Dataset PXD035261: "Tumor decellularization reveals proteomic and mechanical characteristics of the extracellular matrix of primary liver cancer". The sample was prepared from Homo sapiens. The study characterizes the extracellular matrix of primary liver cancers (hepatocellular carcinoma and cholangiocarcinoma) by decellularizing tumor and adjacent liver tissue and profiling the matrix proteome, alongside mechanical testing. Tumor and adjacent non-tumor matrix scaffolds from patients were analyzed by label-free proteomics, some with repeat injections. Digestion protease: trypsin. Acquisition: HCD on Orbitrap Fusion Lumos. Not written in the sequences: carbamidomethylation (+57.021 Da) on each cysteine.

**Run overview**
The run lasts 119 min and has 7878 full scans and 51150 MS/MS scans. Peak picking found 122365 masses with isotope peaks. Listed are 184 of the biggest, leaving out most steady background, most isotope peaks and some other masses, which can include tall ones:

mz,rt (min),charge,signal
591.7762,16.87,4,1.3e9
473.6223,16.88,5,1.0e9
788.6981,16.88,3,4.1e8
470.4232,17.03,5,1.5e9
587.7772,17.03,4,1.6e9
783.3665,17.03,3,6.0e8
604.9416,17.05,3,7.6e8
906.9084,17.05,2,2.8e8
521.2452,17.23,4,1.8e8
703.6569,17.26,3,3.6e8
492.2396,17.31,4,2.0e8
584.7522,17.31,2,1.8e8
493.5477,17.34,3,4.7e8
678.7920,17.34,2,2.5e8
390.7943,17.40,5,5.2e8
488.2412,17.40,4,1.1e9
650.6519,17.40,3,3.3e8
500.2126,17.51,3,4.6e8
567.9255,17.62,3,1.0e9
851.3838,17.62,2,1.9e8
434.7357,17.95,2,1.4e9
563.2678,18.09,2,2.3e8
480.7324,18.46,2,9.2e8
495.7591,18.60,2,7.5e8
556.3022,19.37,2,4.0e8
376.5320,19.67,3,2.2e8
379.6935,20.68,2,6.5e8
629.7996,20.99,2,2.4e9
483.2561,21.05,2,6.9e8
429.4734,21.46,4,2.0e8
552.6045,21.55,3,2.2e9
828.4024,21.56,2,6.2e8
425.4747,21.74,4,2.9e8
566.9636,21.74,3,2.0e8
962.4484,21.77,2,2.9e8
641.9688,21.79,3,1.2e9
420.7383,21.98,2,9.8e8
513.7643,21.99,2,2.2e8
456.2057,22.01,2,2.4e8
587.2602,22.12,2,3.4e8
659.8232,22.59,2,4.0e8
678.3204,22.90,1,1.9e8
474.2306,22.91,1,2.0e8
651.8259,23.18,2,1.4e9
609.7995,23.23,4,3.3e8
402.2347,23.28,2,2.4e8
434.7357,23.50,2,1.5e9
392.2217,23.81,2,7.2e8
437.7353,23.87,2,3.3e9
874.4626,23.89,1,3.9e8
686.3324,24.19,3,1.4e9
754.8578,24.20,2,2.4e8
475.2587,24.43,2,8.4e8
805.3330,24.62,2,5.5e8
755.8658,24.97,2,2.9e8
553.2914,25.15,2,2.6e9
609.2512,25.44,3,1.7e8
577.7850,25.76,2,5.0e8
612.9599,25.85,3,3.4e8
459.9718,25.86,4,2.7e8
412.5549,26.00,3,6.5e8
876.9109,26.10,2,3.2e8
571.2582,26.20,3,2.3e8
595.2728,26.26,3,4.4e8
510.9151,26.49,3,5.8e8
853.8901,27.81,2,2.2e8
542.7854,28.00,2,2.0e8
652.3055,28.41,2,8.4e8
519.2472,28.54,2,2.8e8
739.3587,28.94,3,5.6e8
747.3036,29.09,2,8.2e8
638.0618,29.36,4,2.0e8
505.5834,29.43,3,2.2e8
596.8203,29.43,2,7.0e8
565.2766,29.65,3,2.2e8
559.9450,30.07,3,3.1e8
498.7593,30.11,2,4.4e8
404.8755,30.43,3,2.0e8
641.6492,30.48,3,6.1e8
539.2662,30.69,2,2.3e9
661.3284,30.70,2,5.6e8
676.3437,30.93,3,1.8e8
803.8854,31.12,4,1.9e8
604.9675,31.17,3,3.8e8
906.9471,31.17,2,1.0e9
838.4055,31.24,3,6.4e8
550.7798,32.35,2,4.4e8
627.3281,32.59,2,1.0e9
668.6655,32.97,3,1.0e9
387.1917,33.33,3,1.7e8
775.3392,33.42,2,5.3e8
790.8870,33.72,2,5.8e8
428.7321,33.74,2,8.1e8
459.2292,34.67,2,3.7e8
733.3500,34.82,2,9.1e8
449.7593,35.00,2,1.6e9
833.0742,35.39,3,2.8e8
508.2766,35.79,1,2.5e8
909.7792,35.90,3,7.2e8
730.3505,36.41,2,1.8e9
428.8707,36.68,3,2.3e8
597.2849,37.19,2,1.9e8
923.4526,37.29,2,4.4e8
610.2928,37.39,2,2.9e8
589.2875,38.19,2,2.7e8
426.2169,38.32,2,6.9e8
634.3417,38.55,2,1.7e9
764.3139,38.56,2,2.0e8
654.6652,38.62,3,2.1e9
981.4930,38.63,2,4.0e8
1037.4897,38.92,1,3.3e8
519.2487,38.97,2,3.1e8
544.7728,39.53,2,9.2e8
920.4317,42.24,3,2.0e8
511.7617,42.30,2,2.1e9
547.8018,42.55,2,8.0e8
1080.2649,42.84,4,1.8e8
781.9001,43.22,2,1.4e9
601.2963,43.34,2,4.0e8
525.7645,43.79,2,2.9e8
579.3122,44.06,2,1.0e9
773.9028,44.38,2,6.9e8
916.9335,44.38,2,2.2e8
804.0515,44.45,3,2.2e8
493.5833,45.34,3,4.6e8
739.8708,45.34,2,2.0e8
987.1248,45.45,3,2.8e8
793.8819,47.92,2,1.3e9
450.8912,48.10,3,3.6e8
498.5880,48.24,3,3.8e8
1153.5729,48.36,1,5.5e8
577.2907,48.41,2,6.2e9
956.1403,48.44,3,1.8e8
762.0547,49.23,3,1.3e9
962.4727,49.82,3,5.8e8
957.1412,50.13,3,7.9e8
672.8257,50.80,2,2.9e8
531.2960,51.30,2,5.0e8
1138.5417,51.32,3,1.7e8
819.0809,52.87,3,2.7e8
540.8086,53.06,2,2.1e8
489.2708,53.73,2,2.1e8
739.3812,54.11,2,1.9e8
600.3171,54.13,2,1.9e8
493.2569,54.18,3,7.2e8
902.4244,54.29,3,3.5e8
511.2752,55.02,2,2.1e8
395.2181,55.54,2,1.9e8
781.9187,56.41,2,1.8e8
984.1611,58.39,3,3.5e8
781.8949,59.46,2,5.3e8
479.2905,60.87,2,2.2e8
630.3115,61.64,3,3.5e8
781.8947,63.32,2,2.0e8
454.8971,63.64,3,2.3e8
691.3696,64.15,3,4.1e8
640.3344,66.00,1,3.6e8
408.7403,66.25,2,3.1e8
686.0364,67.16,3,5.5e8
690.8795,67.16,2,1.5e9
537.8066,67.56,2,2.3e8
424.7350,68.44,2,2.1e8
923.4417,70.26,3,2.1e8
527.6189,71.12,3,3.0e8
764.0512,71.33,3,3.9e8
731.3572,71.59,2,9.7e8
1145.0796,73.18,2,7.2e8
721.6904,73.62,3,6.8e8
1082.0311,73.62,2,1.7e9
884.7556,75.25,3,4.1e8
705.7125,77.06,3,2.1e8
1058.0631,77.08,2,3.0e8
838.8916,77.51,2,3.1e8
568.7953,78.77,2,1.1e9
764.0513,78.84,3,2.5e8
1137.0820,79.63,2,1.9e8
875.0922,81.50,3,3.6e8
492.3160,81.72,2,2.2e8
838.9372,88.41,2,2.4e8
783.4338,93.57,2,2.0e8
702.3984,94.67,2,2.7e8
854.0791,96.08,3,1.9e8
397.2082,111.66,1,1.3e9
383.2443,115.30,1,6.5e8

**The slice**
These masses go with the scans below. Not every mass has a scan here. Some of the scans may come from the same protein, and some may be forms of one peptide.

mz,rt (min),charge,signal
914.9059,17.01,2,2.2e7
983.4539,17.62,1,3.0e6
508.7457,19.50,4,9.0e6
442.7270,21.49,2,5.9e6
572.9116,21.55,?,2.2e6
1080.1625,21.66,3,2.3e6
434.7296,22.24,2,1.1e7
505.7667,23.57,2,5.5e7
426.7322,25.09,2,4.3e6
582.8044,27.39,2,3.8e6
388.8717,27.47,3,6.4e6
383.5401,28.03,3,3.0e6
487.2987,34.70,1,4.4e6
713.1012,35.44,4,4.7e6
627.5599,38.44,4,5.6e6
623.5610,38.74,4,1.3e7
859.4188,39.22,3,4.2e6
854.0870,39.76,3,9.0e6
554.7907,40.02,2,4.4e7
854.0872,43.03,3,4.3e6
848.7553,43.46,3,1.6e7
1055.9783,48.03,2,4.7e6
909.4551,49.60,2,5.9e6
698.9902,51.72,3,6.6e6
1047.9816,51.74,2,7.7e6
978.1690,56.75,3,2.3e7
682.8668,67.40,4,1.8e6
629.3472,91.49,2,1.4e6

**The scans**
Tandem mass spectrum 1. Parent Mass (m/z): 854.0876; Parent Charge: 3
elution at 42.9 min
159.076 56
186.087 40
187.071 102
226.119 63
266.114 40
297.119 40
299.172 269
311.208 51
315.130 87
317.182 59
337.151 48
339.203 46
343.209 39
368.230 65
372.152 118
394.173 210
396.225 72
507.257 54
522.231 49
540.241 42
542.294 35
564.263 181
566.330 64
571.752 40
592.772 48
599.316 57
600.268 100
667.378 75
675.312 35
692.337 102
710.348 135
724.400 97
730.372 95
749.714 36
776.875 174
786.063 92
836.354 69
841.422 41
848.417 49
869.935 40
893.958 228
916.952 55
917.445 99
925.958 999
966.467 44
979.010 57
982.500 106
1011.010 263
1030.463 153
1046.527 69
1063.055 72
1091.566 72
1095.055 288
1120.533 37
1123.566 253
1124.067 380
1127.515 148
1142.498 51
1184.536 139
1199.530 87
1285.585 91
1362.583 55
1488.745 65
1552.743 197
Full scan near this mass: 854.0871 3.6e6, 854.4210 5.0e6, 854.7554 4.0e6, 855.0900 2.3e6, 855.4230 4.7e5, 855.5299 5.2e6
Assignment: GEQGPAGLP(ox)GKPGLTGPP(ox)GNM(ox)GPQGP(ox)K
Certainty: medium, 70%
Next best: none close
From: Collagen alpha-1(X) chain (COL10A1, Q03692), if the peptide is right
Assigned peaks: 159.076 = a2+; 186.087 = internal QG; 187.071 = b2+; 226.119 = internal PQ; 297.119 = b3-H2O+; 299.172 = y3-H2O+; 315.130 = b3+; 317.182 = y3+; 339.203 = internal PAGL; 372.152 = b4+; 396.225 = internal P(ox)GKP; 522.231 = b6-H2O+; 540.241 = b6+; 542.294 = y5+; 564.263 = y11++; 566.330 = internal P(ox)GKPGL; 592.772 = y12++; 599.316 = y6+; 692.337 = b8-H2O+; 710.348 = b8+; 776.875 = y16++; 848.417 = parent-NH3+++; 893.958 = y19-CH4SO++; 916.952 = y19-H2O++; 917.445 = y19-NH3++; 925.958 = y19++; 966.467 = y10-CH4SO+; 979.010 = y21-CH4SO++; 982.500 = y20++; 1011.010 = y21++; 1030.463 = y10+; 1046.527 = y22++; 1063.055 = y23-CH4SO++; 1091.566 = y24-CH4SO++; 1095.055 = y23++; 1120.533 = y12-CH4SO+; 1123.566 = y24++; 1124.067 = y24++ iso1; 1127.515 = y11+; 1184.536 = y12+; 1285.585 = y13+; 1488.745 = y16-CH4SO+; 1552.743 = y16+

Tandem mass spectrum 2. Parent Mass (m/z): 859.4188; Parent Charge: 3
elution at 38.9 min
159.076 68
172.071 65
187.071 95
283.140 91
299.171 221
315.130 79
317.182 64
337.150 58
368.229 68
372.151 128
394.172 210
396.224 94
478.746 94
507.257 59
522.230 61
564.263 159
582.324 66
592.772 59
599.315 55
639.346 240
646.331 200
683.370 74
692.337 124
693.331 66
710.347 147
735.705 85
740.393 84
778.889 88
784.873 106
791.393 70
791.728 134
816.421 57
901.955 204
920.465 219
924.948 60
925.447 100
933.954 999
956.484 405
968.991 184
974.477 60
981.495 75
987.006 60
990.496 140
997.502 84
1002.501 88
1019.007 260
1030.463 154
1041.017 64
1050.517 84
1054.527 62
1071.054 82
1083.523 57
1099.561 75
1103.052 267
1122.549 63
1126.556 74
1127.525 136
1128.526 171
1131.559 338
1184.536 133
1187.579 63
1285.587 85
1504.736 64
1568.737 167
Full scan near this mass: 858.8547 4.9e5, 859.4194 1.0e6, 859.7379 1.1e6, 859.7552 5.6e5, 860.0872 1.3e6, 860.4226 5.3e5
Assignment: GEQGPAGLP(ox)GKP(ox)GLTGPP(ox)GNM(ox)GPQGP(ox)K
Certainty: medium, 70%
Next best: none close
From: Collagen alpha-1(X) chain (COL10A1, Q03692), if the peptide is right
Assigned peaks: 159.076 = a2+; 172.071 = internal GN; 187.071 = b2+; 283.140 = internal QGP; 299.171 = y3-H2O+; 315.130 = b3+; 317.182 = y3+; 372.151 = b4+; 522.230 = b6-H2O+; 564.263 = y11++; 582.324 = internal P(ox)GKP(ox)GL; 592.772 = y12++; 599.315 = y6+; 646.331 = b14++; 692.337 = b8-H2O+; 710.347 = b8+; 784.873 = y16++; 901.955 = y19-CH4SO++; 924.948 = y19-H2O++; 925.447 = y19-NH3++; 933.954 = y19++; 981.495 = y20-H2O++; 987.006 = y21-CH4SO++; 990.496 = y20++; 1019.007 = y21++; 1030.463 = y10+; 1054.527 = y22++; 1071.054 = y23-CH4SO++; 1099.561 = y24-CH4SO++; 1103.052 = y23++; 1122.549 = y24-H2O++; 1127.525 = y11+; 1128.526 = y11+ iso1; 1131.559 = y24++; 1184.536 = y12+; 1285.587 = y13+; 1504.736 = y16-CH4SO+; 1568.737 = y16+

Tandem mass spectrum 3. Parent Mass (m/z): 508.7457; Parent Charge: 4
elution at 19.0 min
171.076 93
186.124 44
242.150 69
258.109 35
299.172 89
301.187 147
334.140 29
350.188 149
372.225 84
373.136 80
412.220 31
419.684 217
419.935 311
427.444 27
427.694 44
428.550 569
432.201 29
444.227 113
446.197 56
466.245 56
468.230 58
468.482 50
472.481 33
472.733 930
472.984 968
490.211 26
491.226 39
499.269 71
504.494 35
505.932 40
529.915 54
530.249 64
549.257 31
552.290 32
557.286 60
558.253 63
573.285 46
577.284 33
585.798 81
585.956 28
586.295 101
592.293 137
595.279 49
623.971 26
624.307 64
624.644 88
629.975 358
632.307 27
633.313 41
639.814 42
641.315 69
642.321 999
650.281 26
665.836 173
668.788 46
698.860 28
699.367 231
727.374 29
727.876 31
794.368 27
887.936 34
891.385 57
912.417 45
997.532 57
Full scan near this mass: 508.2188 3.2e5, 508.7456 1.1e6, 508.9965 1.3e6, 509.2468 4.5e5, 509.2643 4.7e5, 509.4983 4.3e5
Assignment: GSP(ox)GSDGKP(ox)GYP(ox)GKP(ox)GLDGPK
Certainty: very low, 35%
Next best: none close
From: Collagen alpha-1(X) chain (COL10A1, Q03692), if the peptide is right
Assigned peaks: 258.109 = b3+; 299.172 = internal GKP(ox); 301.187 = y3+; 334.140 = internal P(ox)GY; 350.188 = y7++; 373.136 = internal P(ox)GSD; 412.220 = internal P(ox)GKP(ox); 444.227 = y13+++; 472.733 = y19++++; 472.984 = y19++++ iso1; 499.269 = y10++; 504.494 = parent-NH3++++; 505.932 = y15+++; 558.253 = internal P(ox)GSDGK; 573.285 = y17+++; 592.293 = y18+++; 629.975 = y19+++; 632.307 = internal P(ox)GYP(ox)GK; 665.836 = y13++; 699.367 = y7+; 887.936 = y18++; 997.532 = y10+

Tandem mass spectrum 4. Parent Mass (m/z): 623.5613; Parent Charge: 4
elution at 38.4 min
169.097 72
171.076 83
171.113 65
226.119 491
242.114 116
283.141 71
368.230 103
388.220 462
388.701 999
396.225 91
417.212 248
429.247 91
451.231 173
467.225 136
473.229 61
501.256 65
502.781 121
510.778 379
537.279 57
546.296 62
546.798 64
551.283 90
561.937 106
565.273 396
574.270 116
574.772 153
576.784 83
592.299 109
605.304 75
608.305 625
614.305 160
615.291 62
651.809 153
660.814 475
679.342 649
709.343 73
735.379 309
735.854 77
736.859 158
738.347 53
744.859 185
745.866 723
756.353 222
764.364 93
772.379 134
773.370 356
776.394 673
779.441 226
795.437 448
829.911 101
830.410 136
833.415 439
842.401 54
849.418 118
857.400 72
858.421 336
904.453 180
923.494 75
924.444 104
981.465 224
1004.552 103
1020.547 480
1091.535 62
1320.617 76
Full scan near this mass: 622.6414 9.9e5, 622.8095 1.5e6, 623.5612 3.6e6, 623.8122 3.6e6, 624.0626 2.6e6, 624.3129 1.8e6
Assignment: GIP(ox)GSHGLP(ox)GP(ox)KGETGPAGPAGYP(ox)GAK
Certainty: very low, 35%
Next best: none close
From: Collagen alpha-1(X) chain (COL10A1, Q03692), if the peptide is right
Assigned peaks: 169.097 = internal PA; 171.076 = internal P(ox)G; 171.113 = b2+; 226.119 = internal GPA; 242.114 = internal P(ox)GA; 283.141 = b6++; 388.220 = y4+; 388.701 = y8++; 417.212 = y9++; 451.231 = internal PAGPAG; 501.256 = y11++; 537.279 = a6+; 551.283 = y5+; 565.273 = b6+; 608.305 = y6+; 679.342 = y7+; 735.379 = b8+; 736.859 = b16-H2O++; 745.866 = b16++; 776.394 = y8+; 829.911 = b18++; 830.410 = b9-H2O+; 833.415 = y9+; 849.418 = b19-H2O++; 858.421 = b19++; 904.453 = y10+

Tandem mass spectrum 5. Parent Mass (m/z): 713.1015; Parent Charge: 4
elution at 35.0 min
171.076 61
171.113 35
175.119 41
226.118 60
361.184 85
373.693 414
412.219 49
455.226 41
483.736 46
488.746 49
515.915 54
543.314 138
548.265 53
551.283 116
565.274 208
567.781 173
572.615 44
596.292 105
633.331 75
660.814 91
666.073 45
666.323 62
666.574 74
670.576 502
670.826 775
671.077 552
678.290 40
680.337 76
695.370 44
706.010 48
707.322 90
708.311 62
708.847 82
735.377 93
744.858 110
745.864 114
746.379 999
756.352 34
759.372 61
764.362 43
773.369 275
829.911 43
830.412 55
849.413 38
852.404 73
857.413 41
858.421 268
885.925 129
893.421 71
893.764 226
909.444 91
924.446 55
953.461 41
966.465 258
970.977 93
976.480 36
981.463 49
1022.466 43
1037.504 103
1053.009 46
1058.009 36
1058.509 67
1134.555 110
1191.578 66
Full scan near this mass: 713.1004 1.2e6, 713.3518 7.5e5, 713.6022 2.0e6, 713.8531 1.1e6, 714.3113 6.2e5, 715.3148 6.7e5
Assignment: GIP(ox)GSHGLP(ox)GP(ox)KGETGPAGP(ox)AGYP(ox)GAKGER
Certainty: very low, 35%
Next best: none close
From: Collagen alpha-1(X) chain (COL10A1, Q03692), if the peptide is right
Assigned peaks: 171.113 = b2+; 175.119 = y1+; 226.118 = internal GPA; 361.184 = y3+; 412.219 = internal P(ox)GP(ox)K; 565.274 = b6+; 567.781 = y11++; 572.615 = b19+++; 596.292 = y12++; 670.576 = y28++++; 670.826 = y28++++ iso1; 671.077 = y28++++ iso2; 680.337 = y14++; 708.847 = y15++; 735.377 = b8+; 745.864 = b16++; 759.372 = y16++; 829.911 = b18++; 830.412 = b27+++; 849.413 = b28+++; 852.404 = y18++; 858.421 = b19++; 893.764 = y28+++; 1058.009 = y22++; 1058.509 = y22++ iso1; 1134.555 = y11+; 1191.578 = y12+

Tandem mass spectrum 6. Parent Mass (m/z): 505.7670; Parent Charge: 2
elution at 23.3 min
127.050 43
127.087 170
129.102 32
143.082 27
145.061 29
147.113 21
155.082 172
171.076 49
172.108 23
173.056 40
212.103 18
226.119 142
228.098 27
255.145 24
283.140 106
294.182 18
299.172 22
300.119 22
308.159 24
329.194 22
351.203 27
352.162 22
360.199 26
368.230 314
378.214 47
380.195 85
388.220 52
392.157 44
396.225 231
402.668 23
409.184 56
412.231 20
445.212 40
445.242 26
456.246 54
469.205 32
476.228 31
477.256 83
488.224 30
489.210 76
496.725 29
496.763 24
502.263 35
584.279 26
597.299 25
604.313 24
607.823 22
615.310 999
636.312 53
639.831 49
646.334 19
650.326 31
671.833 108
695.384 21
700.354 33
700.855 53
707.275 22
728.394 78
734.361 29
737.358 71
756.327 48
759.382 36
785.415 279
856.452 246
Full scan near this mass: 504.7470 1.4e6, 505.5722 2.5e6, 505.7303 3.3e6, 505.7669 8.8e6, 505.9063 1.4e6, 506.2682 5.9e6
Assignment: GPAGLP(ox)GGP(ox)GAK
Certainty: medium, 75%
Next best: none close
From: Collagen alpha-1(X) chain (COL10A1, Q03692), if the peptide is right
Assigned peaks: 127.087 = a2+; 129.102 = y1-H2O+; 143.082 = internal P(ox)G-CO; 147.113 = y1+; 155.082 = b2+; 171.076 = internal P(ox)G; 226.119 = b3+; 228.098 = internal P(ox)GG; 255.145 = a4+; 283.140 = b4+; 308.159 = y7++; 368.230 = a5+; 378.214 = b5-H2O+; 388.220 = y4+; 396.225 = b5+; 445.242 = y5+; 469.205 = internal P(ox)GGP(ox)GA; 477.256 = y11++; 496.763 = parent-H2O++; 502.263 = y6+; 615.310 = y7+; 728.394 = y8+; 785.415 = y9+; 856.452 = y10+

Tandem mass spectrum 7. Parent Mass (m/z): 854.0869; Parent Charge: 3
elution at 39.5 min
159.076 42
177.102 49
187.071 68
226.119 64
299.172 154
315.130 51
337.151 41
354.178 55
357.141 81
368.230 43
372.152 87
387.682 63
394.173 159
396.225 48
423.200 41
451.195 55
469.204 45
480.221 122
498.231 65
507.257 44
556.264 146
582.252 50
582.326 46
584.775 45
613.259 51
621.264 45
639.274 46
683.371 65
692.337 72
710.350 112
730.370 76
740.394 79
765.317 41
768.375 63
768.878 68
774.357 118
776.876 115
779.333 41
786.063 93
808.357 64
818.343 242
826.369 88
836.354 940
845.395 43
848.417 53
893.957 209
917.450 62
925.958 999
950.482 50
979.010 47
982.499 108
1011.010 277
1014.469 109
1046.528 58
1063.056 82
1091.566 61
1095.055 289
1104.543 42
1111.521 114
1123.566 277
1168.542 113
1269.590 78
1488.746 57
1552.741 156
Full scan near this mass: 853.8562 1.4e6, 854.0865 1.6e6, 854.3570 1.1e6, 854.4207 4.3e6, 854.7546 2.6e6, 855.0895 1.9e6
Assignment: GEQGPAGLP(ox)GKP(ox)GLTGPP(ox)GNM(ox)GPQGPK
Certainty: very low, 30%
Next best: GEQGPAGLP(ox)GKP(ox)GLTGPP(ox)GNMGPQGP(ox)K - very low, 25%; GEQGPAGLP(ox)GKP(ox)GLTGPP(ox)GNMGP(ox)QGPK - very low, 10%; GEQGPAGLP(ox)GKP(ox)GLTGPPGNM(ox)GPQGP(ox)K - very low, 5%
From: Collagen alpha-1(X) chain (COL10A1, Q03692), if the peptide is right
Assigned peaks (top candidate): 159.076 = a2+; 187.071 = b2+; 226.119 = internal PQ; 299.172 = internal P(ox)GK; 315.130 = b3+; 354.178 = internal QGPA; 372.152 = b4+; 451.195 = b5-H2O+; 469.204 = b5+; 556.264 = y11++; 582.326 = internal P(ox)GKP(ox)GL; 584.775 = y12++; 692.337 = b8-H2O+; 710.350 = b8+; 776.876 = y16++; 848.417 = parent-NH3+++; 893.957 = y19-CH4SO++; 917.450 = y19-NH3++; 925.958 = y19++; 979.010 = y21-CH4SO++; 982.499 = y20++; 1011.010 = y21++; 1014.469 = y10+; 1046.528 = y22++; 1063.056 = y23-CH4SO++; 1091.566 = y24-CH4SO++; 1095.055 = y23++; 1104.543 = b12-NH3+; 1111.521 = y11+; 1123.566 = y24++; 1168.542 = y12+; 1269.590 = y13+; 1488.746 = y16-CH4SO+; 1552.741 = y16+

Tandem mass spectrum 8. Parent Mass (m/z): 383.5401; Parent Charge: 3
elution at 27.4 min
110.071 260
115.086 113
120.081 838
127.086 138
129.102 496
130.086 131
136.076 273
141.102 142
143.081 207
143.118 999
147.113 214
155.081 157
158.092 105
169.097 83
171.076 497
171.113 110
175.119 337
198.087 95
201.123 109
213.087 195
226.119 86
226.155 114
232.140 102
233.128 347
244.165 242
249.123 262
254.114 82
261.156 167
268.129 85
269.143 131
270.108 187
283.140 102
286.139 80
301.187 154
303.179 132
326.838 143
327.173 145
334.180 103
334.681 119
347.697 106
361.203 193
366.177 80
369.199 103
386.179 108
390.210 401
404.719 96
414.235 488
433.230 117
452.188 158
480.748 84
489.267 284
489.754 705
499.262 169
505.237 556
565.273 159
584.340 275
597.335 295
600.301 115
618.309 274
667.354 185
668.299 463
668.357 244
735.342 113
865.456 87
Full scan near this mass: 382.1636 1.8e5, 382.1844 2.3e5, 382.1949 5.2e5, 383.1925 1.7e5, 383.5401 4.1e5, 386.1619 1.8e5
Assignment: GIP(ox)GSHGLP(ox)GPK
Certainty: fairly high, 90%
Next best: none close
From: Collagen alpha-1(X) chain (COL10A1, Q03692)
Assigned peaks: 110.071 = immonium H; 129.102 = y1-H2O+; 130.086 = y1-NH3+; 143.118 = a2+; 147.113 = y1+; 171.113 = b2+; 226.155 = y2-H2O+; 244.165 = y2+; 268.129 = internal P(ox)GP; 283.140 = b6++; 301.187 = y3+; 326.838 = y10+++; 327.173 = y10+++ iso1; 361.203 = y7++; 404.719 = y8++; 414.235 = y4+; 433.230 = y9++; 452.188 = internal P(ox)GSHG; 480.748 = y10-H2O++; 489.754 = y10++; 565.273 = b6+; 584.340 = y6+; 865.456 = y9+

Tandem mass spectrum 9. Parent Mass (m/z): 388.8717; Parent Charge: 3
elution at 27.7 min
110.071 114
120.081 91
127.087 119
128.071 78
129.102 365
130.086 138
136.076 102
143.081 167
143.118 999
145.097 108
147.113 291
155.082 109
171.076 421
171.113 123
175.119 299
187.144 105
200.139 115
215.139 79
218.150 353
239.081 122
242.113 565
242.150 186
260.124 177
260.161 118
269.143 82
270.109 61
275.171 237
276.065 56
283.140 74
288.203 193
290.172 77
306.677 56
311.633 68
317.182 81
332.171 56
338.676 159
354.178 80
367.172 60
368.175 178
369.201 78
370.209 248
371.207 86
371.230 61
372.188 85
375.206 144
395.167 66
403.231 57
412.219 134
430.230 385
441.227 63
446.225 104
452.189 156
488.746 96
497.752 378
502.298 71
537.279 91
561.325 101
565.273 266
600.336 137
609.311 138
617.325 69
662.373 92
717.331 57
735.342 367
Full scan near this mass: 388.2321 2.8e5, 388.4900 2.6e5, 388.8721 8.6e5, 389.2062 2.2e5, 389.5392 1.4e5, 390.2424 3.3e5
Relative to scan 8, the neutral mass is about 15.99 Da heavier. The peaks in common include scan 8's b2+, b6+, b6++ and y1+. Shifted by that mass, divided by the ion's charge: scan 8's y2+ to 260.161, y3+ to 317.182, y4+ to 430.230, y6+ to 600.336, y7++ to 369.201.
Assignment: GIP(ox)GSHGLP(ox)GP(ox)K
Certainty: fairly high, 90%
Next best: none close
From: Collagen alpha-1(X) chain (COL10A1, Q03692)
Assigned peaks: 110.071 = immonium H; 129.102 = y1-H2O+; 130.086 = y1-NH3+; 143.118 = a2+; 147.113 = y1+; 171.113 = b2+; 242.150 = y2-H2O+; 260.161 = y2+; 283.140 = b6++; 317.182 = y3+; 332.171 = y10+++; 369.201 = y7++; 395.167 = internal P(ox)GSH; 412.219 = y4-H2O+; 430.230 = y4+; 441.227 = y9++; 452.189 = internal P(ox)GSHG; 488.746 = y10-H2O++; 497.752 = y10++; 537.279 = a6+; 565.273 = b6+; 600.336 = y6+

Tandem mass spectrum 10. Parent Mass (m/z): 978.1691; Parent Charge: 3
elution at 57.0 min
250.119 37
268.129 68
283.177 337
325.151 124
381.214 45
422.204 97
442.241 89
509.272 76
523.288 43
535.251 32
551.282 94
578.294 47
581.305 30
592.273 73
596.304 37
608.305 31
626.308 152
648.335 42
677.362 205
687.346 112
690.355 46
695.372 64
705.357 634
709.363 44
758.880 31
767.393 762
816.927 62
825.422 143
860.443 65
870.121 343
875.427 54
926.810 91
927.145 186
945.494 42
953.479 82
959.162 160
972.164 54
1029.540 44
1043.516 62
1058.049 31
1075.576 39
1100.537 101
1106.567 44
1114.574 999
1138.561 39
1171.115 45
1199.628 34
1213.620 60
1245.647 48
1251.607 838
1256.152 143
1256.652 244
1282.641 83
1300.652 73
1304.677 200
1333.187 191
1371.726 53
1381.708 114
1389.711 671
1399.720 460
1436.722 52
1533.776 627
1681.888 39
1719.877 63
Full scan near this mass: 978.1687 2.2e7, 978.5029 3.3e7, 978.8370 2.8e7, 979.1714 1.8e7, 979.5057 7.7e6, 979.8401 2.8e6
Assignment: GPP(ox)GPP(ox)GIP(ox)GPAGISVPGKP(ox)GQQGPTGAP(ox)GPR
Certainty: medium, 75%
Next best: none close
From: Collagen alpha-1(X) chain (COL10A1, Q03692), if the peptide is right
Assigned peaks: 250.119 = b3-H2O+; 268.129 = b3+; 283.177 = internal PGK; 325.151 = b4+; 381.214 = internal PP(ox)GI; 422.204 = b5+; 442.241 = y4+; 509.272 = internal P(ox)GPAGI; 535.251 = b6+; 551.282 = internal P(ox)GPP(ox)GI; 581.305 = internal PGKP(ox)GQ; 592.273 = b7+; 626.308 = y13++; 677.362 = a8+; 687.346 = b8-H2O+; 690.355 = y14++; 705.357 = b8+; 758.880 = y16-NH3++; 767.393 = y16++; 816.927 = y17++; 825.422 = y9+; 860.443 = y18++; 875.427 = b10+; 926.810 = y30+++; 927.145 = y30+++ iso1; 945.494 = y20++; 953.479 = y10+; 959.162 = y31+++; 972.164 = parent-H2O+++; 1029.540 = y22++; 1043.516 = b12+; 1058.049 = y23++; 1100.537 = b13+; 1114.574 = y24++; 1138.561 = y12+; 1171.115 = y25++; 1199.628 = y26++; 1213.620 = b14+; 1251.607 = y13+; 1256.152 = y27++; 1256.652 = y27++ iso1; 1282.641 = b15-H2O+; 1300.652 = b15+; 1304.677 = y28++; 1333.187 = y29++; 1371.726 = a16+; 1381.708 = b16-H2O+; 1389.711 = y30++; 1399.720 = b16+; 1436.722 = y15+; 1533.776 = y16+; 1681.888 = b19+; 1719.877 = y18+

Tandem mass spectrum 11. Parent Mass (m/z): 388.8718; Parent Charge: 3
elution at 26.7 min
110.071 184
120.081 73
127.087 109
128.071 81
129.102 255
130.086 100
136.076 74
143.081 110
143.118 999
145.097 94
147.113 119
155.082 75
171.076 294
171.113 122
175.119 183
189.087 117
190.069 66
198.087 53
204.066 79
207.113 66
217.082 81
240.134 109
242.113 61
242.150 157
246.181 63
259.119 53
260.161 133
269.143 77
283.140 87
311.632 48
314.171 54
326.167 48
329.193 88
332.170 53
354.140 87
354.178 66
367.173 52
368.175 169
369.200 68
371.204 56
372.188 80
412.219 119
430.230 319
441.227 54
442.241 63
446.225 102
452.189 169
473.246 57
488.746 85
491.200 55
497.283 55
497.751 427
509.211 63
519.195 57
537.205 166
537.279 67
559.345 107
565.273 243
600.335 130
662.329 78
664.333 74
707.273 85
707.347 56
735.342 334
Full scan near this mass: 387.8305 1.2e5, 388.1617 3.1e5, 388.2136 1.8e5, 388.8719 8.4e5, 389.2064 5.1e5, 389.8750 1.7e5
The same precursor as scan 9. Shared peaks include scan 9's y1+, y2+, y4+, y6+, y7++, y9++, y10++ and y10+++.
Assignment: GIP(ox)GSHGLP(ox)GP(ox)K
Certainty: medium, 75%
Next best: none close
From: Collagen alpha-1(X) chain (COL10A1, Q03692), if the peptide is right
Assigned peaks: 110.071 = immonium H; 129.102 = y1-H2O+; 130.086 = y1-NH3+; 143.118 = a2+; 147.113 = y1+; 171.113 = b2+; 242.150 = y2-H2O+; 260.161 = y2+; 283.140 = b6++; 332.170 = y10+++; 369.200 = y7++; 412.219 = y4-H2O+; 430.230 = y4+; 441.227 = y9++; 452.189 = internal P(ox)GSHG; 488.746 = y10-H2O++; 497.751 = y10++; 537.279 = a6+; 565.273 = b6+; 600.335 = y6+

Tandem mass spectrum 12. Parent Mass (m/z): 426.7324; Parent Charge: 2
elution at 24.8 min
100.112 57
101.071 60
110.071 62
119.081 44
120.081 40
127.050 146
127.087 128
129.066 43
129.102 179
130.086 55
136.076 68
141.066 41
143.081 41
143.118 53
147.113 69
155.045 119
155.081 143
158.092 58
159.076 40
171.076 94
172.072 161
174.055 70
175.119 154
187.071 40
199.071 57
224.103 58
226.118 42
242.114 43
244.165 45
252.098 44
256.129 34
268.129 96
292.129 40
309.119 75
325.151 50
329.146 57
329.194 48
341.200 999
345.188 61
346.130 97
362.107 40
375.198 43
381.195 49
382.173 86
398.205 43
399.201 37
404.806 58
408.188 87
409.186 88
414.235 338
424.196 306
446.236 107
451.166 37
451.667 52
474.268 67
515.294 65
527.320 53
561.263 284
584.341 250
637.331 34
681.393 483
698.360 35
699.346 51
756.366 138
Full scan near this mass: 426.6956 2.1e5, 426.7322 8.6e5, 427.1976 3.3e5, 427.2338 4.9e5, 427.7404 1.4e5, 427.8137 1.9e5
Assignment: GNPGLP(ox)GPK
Certainty: medium, 75%
Next best: none close
From: Collagen alpha-1(X) chain (COL10A1, Q03692) (or a close relative), if the peptide is right
Assigned peaks: 127.087 = internal PG-CO; 129.102 = y1-H2O+; 130.086 = y1-NH3+; 143.081 = internal P(ox)G-CO; 147.113 = y1+; 155.045 = b2-NH3+; 155.081 = internal PG; 171.076 = internal P(ox)G; 172.072 = b2+; 244.165 = y2+; 252.098 = b3-NH3+; 268.129 = internal P(ox)GP; 309.119 = b4-NH3+; 341.200 = y7++; 414.235 = y4+; 527.320 = y5+; 584.341 = y6+; 681.393 = y7+

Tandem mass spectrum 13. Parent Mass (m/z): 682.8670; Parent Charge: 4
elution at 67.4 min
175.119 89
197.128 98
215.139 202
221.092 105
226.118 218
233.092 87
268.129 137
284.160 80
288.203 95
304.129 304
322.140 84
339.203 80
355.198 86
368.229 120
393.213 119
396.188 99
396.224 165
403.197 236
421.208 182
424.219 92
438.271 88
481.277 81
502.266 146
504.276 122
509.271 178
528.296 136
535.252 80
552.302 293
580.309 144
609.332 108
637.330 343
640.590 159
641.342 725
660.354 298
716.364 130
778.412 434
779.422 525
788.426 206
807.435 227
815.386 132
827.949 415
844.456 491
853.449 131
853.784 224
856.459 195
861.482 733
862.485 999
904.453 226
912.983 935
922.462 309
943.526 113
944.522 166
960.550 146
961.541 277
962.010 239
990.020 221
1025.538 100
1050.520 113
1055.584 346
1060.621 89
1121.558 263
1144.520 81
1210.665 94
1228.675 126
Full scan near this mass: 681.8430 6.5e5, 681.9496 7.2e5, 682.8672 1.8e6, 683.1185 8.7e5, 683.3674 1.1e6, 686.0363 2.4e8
Assignment: GLPGAP(ox)GIAGPP(ox)GPP(ox)GFGKP(ox)GLP(ox)GLKGER
Certainty: very low, 30%
Next best: GLP(ox)GAPGIAGPP(ox)GPP(ox)GFGKP(ox)GLP(ox)GLKGER - very low, 5%
From: Collagen alpha-1(X) chain (COL10A1, Q03692), if the peptide is right
Assigned peaks (top candidate): 175.119 = y1+; 226.118 = internal PGA; 268.129 = internal GPP(ox); 284.160 = internal P(ox)GI; 339.203 = internal LPGA; 355.198 = internal AP(ox)GI; 368.229 = a5+; 396.188 = internal PGAP(ox)G; 396.224 = b5+; 481.277 = a6+; 509.271 = b6+; 528.296 = y10++; 535.252 = internal PP(ox)GPP(ox)G; 552.302 = y16+++; 641.342 = y19+++; 660.354 = y20+++; 778.412 = y24+++; 779.422 = y15++; 807.435 = b10+; 827.949 = y16++; 853.449 = y27+++; 853.784 = y27+++ iso1; 856.459 = y17++; 912.983 = y18++; 922.462 = b21++; 990.020 = y20++; 1025.538 = y21++; 1055.584 = y10+

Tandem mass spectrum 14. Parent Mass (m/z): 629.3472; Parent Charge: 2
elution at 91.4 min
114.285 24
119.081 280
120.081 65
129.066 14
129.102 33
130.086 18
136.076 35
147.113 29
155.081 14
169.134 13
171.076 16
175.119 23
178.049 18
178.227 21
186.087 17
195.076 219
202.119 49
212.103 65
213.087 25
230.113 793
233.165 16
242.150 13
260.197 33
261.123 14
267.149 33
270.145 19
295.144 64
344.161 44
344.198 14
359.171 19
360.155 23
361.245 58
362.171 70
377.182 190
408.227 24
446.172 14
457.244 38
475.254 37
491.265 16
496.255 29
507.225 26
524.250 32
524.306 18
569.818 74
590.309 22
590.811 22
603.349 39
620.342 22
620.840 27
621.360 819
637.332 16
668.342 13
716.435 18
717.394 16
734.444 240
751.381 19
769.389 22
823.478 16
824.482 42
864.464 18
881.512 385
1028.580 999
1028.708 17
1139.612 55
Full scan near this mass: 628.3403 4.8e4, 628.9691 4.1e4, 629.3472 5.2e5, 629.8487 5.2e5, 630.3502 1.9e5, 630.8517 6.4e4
Assignment: TQFFIPYTIK
Certainty: high, 99%
Next best: none close
From: Collagen alpha-1(X) chain (COL10A1, Q03692)
Assigned peaks: 120.081 = immonium F; 129.102 = y1-H2O+; 130.086 = y1-NH3+; 136.076 = immonium Y; 147.113 = y1+; 202.119 = a2+; 212.103 = b2-H2O+; 213.087 = b2-NH3+; 230.113 = b2+; 260.197 = y2+; 261.123 = internal PY; 267.149 = internal FF-CO; 295.144 = internal FF; 344.161 = internal PYT-H2O; 359.171 = b3-H2O+; 360.155 = b3-NH3+; 361.245 = y3+; 362.171 = internal PYT; 377.182 = b3+; 408.227 = internal FFI; 475.254 = internal IPYT; 496.255 = a4+; 507.225 = b4-NH3+; 524.250 = b4+; 524.306 = y4+; 569.818 = y9-H2O++; 603.349 = y5-H2O+; 620.342 = parent-H2O++; 620.840 = parent-H2O++ iso1; 621.360 = y5+; 637.332 = b5+; 716.435 = y6-H2O+; 734.444 = y6+; 881.512 = y7+; 1028.580 = y8+; 1139.612 = y9-NH3+

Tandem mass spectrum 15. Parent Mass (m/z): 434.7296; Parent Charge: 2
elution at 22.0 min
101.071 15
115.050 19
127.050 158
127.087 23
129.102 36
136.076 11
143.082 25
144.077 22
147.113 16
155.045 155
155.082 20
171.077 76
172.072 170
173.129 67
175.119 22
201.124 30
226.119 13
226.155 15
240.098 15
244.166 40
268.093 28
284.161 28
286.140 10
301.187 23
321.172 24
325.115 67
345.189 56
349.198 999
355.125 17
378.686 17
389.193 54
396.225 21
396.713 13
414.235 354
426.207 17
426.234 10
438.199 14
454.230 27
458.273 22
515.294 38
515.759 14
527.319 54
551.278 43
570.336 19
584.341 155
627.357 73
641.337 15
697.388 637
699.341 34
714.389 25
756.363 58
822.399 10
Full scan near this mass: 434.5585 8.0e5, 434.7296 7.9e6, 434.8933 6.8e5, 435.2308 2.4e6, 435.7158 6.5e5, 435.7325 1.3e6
Assignment: GNP(ox)GLP(ox)GPK
Certainty: fairly high, 90%
Next best: none close
From: Collagen alpha-1(X) chain (COL10A1, Q03692) (or a close relative)
Assigned peaks: 127.087 = internal GP-CO; 129.102 = y1-H2O+; 143.082 = internal P(ox)G-CO; 144.077 = a2+; 147.113 = y1+; 155.045 = b2-NH3+; 155.082 = internal GP; 171.077 = internal P(ox)G; 172.072 = b2+; 226.155 = y2-H2O+; 244.166 = y2+; 268.093 = b3-NH3+; 284.161 = y3-NH3+; 301.187 = y3+; 325.115 = b4-NH3+; 349.198 = y7++; 396.225 = y4-H2O+; 414.235 = y4+; 438.199 = b5-NH3+; 454.230 = internal P(ox)GLP(ox)G; 527.319 = y5+; 584.341 = y6+; 697.388 = y7+

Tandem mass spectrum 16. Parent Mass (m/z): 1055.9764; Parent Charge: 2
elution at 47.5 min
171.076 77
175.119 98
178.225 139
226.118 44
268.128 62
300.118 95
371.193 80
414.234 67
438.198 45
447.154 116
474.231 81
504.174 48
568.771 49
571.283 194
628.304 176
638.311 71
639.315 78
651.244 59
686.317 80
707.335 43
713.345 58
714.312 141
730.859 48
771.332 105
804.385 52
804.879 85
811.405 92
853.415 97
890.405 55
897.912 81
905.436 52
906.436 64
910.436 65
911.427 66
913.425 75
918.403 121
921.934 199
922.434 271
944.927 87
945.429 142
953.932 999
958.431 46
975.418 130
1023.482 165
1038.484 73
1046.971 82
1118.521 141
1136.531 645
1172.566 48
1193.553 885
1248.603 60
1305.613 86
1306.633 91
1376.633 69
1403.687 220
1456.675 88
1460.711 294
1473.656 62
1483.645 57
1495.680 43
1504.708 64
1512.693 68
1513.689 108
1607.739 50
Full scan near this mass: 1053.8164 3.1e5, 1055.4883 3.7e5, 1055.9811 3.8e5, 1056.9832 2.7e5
Assignment: GFP(ox)GEM(ox)GPIGP(ox)P(ox)GPQGPP(ox)GER
Certainty: medium, 70%
Next best: none close
From: Collagen alpha-1(X) chain (COL10A1, Q03692), if the peptide is right
Assigned peaks: 171.076 = internal P(ox)G; 175.119 = y1+; 226.118 = internal PQ; 268.128 = internal P(ox)GP; 300.118 = internal P(ox)GE; 447.154 = internal P(ox)GEM(ox); 474.231 = y4+; 504.174 = internal P(ox)GEM(ox)G; 568.771 = y11++; 571.283 = y5+; 628.304 = y6+; 651.244 = b6+; 730.859 = y15++; 853.415 = y8+; 890.405 = a9+; 910.436 = y9+; 911.427 = b10-CH4SO+; 918.403 = b9+; 921.934 = y19-CH4SO++; 922.434 = y19-CH4SO++ iso1; 944.927 = y19-H2O++; 945.429 = y19-H2O++ iso1; 953.932 = y19++; 975.418 = b10+; 1023.482 = y10+; 1046.971 = parent-H2O++; 1118.521 = y11-H2O+; 1136.531 = y11+; 1193.553 = y12+; 1306.633 = y13+; 1403.687 = y14+; 1460.711 = y15+; 1483.645 = b15+; 1607.739 = y16+

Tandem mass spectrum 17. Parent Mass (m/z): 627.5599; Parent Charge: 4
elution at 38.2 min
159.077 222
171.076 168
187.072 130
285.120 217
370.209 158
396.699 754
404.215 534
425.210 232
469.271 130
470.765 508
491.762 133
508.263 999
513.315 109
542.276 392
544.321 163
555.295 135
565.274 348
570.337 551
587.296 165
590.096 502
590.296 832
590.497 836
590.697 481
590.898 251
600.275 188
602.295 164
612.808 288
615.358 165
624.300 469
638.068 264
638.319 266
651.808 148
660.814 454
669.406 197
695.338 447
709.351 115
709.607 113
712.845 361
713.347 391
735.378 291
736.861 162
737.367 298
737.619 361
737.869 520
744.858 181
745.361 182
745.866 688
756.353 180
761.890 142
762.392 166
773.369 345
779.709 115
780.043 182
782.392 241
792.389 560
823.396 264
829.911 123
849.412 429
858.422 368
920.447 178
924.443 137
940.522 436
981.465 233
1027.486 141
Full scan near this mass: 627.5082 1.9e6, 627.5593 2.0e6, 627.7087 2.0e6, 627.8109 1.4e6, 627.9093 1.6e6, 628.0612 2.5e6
Assignment: GIP(ox)GSHGLP(ox)GPKGETGP(ox)AGP(ox)AGYP(ox)GAK
Certainty: very low, 20%
Next best: GIP(ox)GSHGLP(ox)GP(ox)KGETGPAGP(ox)AGYP(ox)GAK - very low, 15%
From: Collagen alpha-1(X) chain (COL10A1, Q03692), if the peptide is right
Assigned peaks (top candidate): 370.209 = y4-H2O+; 396.699 = y8++; 425.210 = y9++; 565.274 = b6+; 651.808 = y14-H2O++; 660.814 = y14++; 709.351 = b15++; 735.378 = b8+; 737.869 = b16++; 744.858 = y16-NH3++; 745.361 = y16-NH3++ iso1; 779.709 = y25+++; 780.043 = y25+++ iso1; 792.389 = y8+; 829.911 = b18++; 849.412 = y9+; 858.422 = b19++; 920.447 = y10+

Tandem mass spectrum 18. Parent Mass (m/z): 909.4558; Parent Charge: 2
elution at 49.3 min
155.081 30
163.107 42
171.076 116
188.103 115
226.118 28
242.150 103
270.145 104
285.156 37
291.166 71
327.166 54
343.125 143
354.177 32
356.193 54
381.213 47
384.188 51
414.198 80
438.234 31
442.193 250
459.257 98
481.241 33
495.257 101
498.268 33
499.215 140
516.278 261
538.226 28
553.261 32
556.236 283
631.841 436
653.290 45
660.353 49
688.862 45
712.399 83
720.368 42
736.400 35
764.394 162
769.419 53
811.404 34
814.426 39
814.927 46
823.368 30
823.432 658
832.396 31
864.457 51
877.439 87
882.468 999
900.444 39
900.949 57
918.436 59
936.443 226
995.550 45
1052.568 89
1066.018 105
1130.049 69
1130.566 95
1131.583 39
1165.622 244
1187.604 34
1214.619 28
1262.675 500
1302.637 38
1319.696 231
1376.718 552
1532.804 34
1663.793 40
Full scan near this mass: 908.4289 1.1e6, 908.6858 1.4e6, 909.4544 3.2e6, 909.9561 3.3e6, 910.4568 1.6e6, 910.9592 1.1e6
Assignment: no peptide assigned

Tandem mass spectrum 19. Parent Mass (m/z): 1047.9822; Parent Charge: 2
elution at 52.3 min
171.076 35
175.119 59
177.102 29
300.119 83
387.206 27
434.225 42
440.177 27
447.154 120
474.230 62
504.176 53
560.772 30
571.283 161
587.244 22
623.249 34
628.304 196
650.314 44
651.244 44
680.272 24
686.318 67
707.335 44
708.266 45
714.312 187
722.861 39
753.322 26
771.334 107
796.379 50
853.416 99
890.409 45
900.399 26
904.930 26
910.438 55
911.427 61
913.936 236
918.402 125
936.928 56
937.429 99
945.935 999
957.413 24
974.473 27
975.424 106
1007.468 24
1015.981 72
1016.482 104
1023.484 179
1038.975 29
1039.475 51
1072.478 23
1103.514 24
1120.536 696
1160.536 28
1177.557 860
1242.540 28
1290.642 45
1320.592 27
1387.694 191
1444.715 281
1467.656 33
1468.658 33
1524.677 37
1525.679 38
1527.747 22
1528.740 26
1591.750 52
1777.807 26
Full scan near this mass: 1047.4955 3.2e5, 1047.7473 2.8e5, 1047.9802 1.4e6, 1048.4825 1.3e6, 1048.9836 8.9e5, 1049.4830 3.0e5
Assignment: GFP(ox)GEM(ox)GPIGPP(ox)GPQGPP(ox)GER
Certainty: medium, 75%
Next best: none close
From: Collagen alpha-1(X) chain (COL10A1, Q03692), if the peptide is right
Assigned peaks: 171.076 = internal P(ox)G; 175.119 = y1+; 177.102 = a2+; 300.119 = internal P(ox)GE; 447.154 = internal P(ox)GEM(ox); 474.230 = y4+; 504.176 = internal P(ox)GEM(ox)G; 560.772 = y11++; 571.283 = y5+; 587.244 = b6-CH4SO+; 623.249 = a6+; 628.304 = y6+; 651.244 = b6+; 680.272 = a7+; 708.266 = b7+; 722.861 = y15++; 796.379 = y16++; 853.416 = y8+; 890.409 = a9+; 900.399 = b9-H2O+; 910.438 = y9+; 911.427 = b10-CH4SO+; 913.936 = y19-CH4SO++; 918.402 = b9+; 936.928 = y19-H2O++; 937.429 = y19-NH3++; 945.935 = y19++; 957.413 = b10-H2O+; 975.424 = b10+; 1015.981 = parent-CH4SO++; 1016.482 = parent-CH4SO++ iso1; 1023.484 = y10+; 1038.975 = parent-H2O++; 1039.475 = parent-NH3++; 1072.478 = b11+; 1103.514 = y11-NH3+; 1120.536 = y11+; 1160.536 = y12-NH3+; 1177.557 = y12+; 1242.540 = b13+; 1290.642 = y13+; 1387.694 = y14+; 1444.715 = y15+; 1467.656 = b15+; 1468.658 = b15+ iso1; 1524.677 = b16+; 1525.679 = b16+ iso1; 1527.747 = y16-CH4SO+; 1528.740 = y16-CH4SO+ iso1; 1591.750 = y16+; 1777.807 = y18+

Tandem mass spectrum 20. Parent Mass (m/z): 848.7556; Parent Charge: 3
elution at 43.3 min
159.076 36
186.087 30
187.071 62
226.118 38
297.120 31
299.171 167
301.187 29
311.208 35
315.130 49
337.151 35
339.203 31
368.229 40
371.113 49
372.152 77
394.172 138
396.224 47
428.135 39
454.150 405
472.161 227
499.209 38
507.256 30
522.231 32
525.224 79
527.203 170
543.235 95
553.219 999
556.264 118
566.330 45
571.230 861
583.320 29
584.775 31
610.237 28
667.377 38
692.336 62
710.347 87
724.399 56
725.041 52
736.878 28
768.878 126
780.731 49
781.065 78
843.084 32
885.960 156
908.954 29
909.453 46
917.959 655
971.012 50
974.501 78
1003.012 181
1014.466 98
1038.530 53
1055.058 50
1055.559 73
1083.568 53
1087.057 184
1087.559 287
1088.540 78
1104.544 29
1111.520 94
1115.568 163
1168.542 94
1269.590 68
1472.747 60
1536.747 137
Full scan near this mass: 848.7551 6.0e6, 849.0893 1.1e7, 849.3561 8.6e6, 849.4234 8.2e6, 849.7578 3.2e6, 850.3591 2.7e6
Assignment: GEQGPAGLP(ox)GKPGLTGPP(ox)GNM(ox)GPQGPK
Certainty: medium, 70%
Next best: none close
From: Collagen alpha-1(X) chain (COL10A1, Q03692), if the peptide is right
Assigned peaks: 159.076 = a2+; 186.087 = internal QG; 187.071 = b2+; 226.118 = internal PQ; 297.120 = b3-H2O+; 299.171 = internal P(ox)GK; 301.187 = y3+; 315.130 = b3+; 339.203 = internal PAGL; 372.152 = b4+; 396.224 = internal P(ox)GKP; 522.231 = b6-H2O+; 556.264 = y11++; 566.330 = internal P(ox)GKPGL; 583.320 = y6+; 584.775 = y12++; 692.336 = b8-H2O+; 710.347 = b8+; 736.878 = y16-CH4SO++; 768.878 = y16++; 843.084 = parent-NH3+++; 885.960 = y19-CH4SO++; 908.954 = y19-H2O++; 909.453 = y19-NH3++; 917.959 = y19++; 971.012 = y21-CH4SO++; 974.501 = y20++; 1003.012 = y21++; 1014.466 = y10+; 1038.530 = y22++; 1055.058 = y23-CH4SO++; 1055.559 = y23-CH4SO++ iso1; 1083.568 = y24-CH4SO++; 1087.057 = y23++; 1087.559 = b12-H2O+; 1088.540 = b12-NH3+; 1104.544 = y12-CH4SO+; 1111.520 = y11+; 1115.568 = y24++; 1168.542 = y12+; 1269.590 = y13+; 1472.747 = y16-CH4SO+; 1536.747 = y16+

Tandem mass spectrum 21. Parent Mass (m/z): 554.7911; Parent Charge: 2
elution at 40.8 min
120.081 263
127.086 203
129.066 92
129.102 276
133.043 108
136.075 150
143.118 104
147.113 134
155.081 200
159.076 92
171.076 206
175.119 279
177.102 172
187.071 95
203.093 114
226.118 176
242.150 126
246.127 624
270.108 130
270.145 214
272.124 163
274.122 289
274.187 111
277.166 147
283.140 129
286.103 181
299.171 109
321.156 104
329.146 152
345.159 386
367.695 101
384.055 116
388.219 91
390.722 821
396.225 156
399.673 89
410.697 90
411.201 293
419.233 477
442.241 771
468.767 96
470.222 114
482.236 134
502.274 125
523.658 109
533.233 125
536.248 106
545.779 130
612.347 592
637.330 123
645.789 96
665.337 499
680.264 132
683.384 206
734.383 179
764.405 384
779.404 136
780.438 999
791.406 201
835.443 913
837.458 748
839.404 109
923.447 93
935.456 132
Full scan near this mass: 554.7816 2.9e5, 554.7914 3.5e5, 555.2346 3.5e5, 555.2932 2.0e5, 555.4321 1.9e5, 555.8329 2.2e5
Assignment: GDVGPAGLP(ox)GPR
Certainty: medium, 70%
Next best: none close
From: Collagen alpha-1(X) chain (COL10A1, Q03692), if the peptide is right
Assigned peaks: 175.119 = y1+; 226.118 = internal GPA; 242.150 = internal AGL; 272.124 = b3+; 283.140 = internal GPAG; 329.146 = b4+; 390.722 = y8++; 419.233 = y9++; 442.241 = y4+; 468.767 = y10++; 536.248 = b7-H2O+; 612.347 = y6+; 683.384 = y7+; 780.438 = y8+; 837.458 = y9+

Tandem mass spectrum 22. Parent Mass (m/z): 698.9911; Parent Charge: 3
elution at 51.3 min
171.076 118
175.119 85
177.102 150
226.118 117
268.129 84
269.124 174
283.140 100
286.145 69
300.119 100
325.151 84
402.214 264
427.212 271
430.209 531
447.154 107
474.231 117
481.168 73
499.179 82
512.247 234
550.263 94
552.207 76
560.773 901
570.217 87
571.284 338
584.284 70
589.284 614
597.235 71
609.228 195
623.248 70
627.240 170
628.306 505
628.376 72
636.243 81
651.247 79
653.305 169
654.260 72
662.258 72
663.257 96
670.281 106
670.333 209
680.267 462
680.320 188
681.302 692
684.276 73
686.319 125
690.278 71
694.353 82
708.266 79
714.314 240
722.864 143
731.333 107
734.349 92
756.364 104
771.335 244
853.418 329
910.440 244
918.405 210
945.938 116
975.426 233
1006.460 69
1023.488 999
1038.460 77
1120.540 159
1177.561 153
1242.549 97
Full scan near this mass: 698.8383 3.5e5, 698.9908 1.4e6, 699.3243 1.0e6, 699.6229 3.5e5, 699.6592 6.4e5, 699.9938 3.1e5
Assignment: GFP(ox)GEM(ox)GPIGPP(ox)GPQGPP(ox)GER
Certainty: medium, 70%
Next best: none close
From: Collagen alpha-1(X) chain (COL10A1, Q03692), if the peptide is right
Assigned peaks: 171.076 = internal P(ox)G; 175.119 = y1+; 177.102 = a2+; 226.118 = internal PQ; 268.129 = internal GPP(ox); 283.140 = internal GPQ; 286.145 = y5++; 300.119 = internal P(ox)GE; 325.151 = internal GPP(ox)G; 427.212 = y8++; 447.154 = internal P(ox)GEM(ox); 474.231 = y4+; 512.247 = y10++; 550.263 = internal PP(ox)GPQG; 560.773 = y11++; 571.284 = y5+; 589.284 = y12++; 623.248 = a6+; 628.306 = y6+; 651.247 = b6+; 680.267 = a7+; 694.353 = y14++; 708.266 = b7+; 722.864 = y15++; 756.364 = y7+; 853.418 = y8+; 910.440 = y9+; 918.405 = b9+; 945.938 = y19++; 975.426 = b10+; 1006.460 = y10-NH3+; 1023.488 = y10+; 1120.540 = y11+; 1177.561 = y12+; 1242.549 = b13+

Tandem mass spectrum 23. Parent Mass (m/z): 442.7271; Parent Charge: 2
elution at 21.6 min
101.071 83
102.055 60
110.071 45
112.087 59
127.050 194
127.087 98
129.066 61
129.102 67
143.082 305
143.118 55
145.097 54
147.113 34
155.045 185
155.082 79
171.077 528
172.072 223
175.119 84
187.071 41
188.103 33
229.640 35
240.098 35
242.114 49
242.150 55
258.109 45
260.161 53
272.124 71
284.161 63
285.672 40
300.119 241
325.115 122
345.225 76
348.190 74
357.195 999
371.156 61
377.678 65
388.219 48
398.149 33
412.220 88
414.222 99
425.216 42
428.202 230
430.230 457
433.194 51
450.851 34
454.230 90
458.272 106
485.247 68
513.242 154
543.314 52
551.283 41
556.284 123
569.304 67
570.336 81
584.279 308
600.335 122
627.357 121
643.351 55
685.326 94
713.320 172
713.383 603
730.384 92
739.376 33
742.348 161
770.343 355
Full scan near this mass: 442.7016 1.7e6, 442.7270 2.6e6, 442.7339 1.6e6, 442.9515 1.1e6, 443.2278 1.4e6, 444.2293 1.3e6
Against scan 15, the neutral mass is about 16.00 Da heavier. Recurring here: that scan's b2+ and y1+. Moved by the same mass: scan 15's y2+ to 260.161, y4+ to 430.230, y5+ to 543.314, y6+ to 600.335, y7+ to 713.383.
Assignment: GNP(ox)GLP(ox)GP(ox)K
Certainty: medium, 75%
Next best: none close
From: Collagen alpha-1(X) chain (COL10A1, Q03692) (or a close relative), if the peptide is right
Assigned peaks: 129.102 = y1-H2O+; 147.113 = y1+; 155.045 = b2-NH3+; 172.072 = b2+; 242.150 = y2-H2O+; 260.161 = y2+; 284.161 = internal P(ox)GL; 325.115 = b4-NH3+; 357.195 = y7++; 412.220 = y4-H2O+; 430.230 = y4+; 454.230 = internal P(ox)GLP(ox)G; 543.314 = y5+; 600.335 = y6+; 713.383 = y7+

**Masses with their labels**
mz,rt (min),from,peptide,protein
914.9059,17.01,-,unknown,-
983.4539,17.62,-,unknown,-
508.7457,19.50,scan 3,GSP(ox)GSDGKP(ox)GYP(ox)GKP(ox)GLDGPK (only a guess),"COL10A1, if the peptide is right"
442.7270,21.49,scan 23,GNP(ox)GLP(ox)GP(ox)K (uncertain),"COL10A1 (or a close relative), if the peptide is right"
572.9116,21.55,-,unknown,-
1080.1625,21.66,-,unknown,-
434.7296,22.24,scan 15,GNP(ox)GLP(ox)GPK,COL10A1 (or a close relative)
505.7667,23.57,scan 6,GPAGLP(ox)GGP(ox)GAK (uncertain),"COL10A1, if the peptide is right"
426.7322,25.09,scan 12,GNPGLP(ox)GPK (uncertain),"COL10A1 (or a close relative), if the peptide is right"
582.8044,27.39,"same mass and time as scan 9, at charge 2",GIP(ox)GSHGLP(ox)GP(ox)K,COL10A1
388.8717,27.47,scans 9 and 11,GIP(ox)GSHGLP(ox)GP(ox)K,COL10A1
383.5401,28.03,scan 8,GIP(ox)GSHGLP(ox)GPK,COL10A1
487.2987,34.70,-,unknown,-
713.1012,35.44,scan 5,GIP(ox)GSHGLP(ox)GP(ox)KGETGPAGP(ox)AGYP(ox)GAKGER (only a guess),"COL10A1, if the peptide is right"
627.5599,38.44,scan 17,GIP(ox)GSHGLP(ox)GPKGETGP(ox)AGP(ox)AGYP(ox)GAK (only a guess),"COL10A1, if the peptide is right"
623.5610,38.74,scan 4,GIP(ox)GSHGLP(ox)GP(ox)KGETGPAGPAGYP(ox)GAK (only a guess),"COL10A1, if the peptide is right"
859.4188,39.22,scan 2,GEQGPAGLP(ox)GKP(ox)GLTGPP(ox)GNM(ox)GPQGP(ox)K (uncertain),"COL10A1, if the peptide is right"
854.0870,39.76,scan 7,GEQGPAGLP(ox)GKP(ox)GLTGPP(ox)GNM(ox)GPQGPK (only a guess),"COL10A1, if the peptide is right"
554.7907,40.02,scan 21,GDVGPAGLP(ox)GPR (uncertain),"COL10A1, if the peptide is right"
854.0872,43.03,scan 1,GEQGPAGLP(ox)GKPGLTGPP(ox)GNM(ox)GPQGP(ox)K (uncertain),"COL10A1, if the peptide is right"
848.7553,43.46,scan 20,GEQGPAGLP(ox)GKPGLTGPP(ox)GNM(ox)GPQGPK (uncertain),"COL10A1, if the peptide is right"
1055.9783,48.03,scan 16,GFP(ox)GEM(ox)GPIGP(ox)P(ox)GPQGPP(ox)GER (uncertain),"COL10A1, if the peptide is right"
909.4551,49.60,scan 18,unknown,-
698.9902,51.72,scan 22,GFP(ox)GEM(ox)GPIGPP(ox)GPQGPP(ox)GER (uncertain),"COL10A1, if the peptide is right"
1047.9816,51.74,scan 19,GFP(ox)GEM(ox)GPIGPP(ox)GPQGPP(ox)GER (uncertain),"COL10A1, if the peptide is right"
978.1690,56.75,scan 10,GPP(ox)GPP(ox)GIP(ox)GPAGISVPGKP(ox)GQQGPTGAP(ox)GPR (uncertain),"COL10A1, if the peptide is right"
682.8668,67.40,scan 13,GLPGAP(ox)GIAGPP(ox)GPP(ox)GFGKP(ox)GLP(ox)GLKGER (only a guess),"COL10A1, if the peptide is right"
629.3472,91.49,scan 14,TQFFIPYTIK,COL10A1

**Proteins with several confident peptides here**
- Scans 8, 9, 14 and 15: 3 peptides of Collagen alpha-1(X) chain (COL10A1, Q03692). These scans cover residues 40-49, 350-361 and 401-409 of its 680 residues. 1 of the peptides could also come from a close relative. Scans 1, 2, 3, 4, 5, 6, 7, 10, 11, 12, 13, 16, 17, 19, 20, 21, 22 and 23 may belong here too.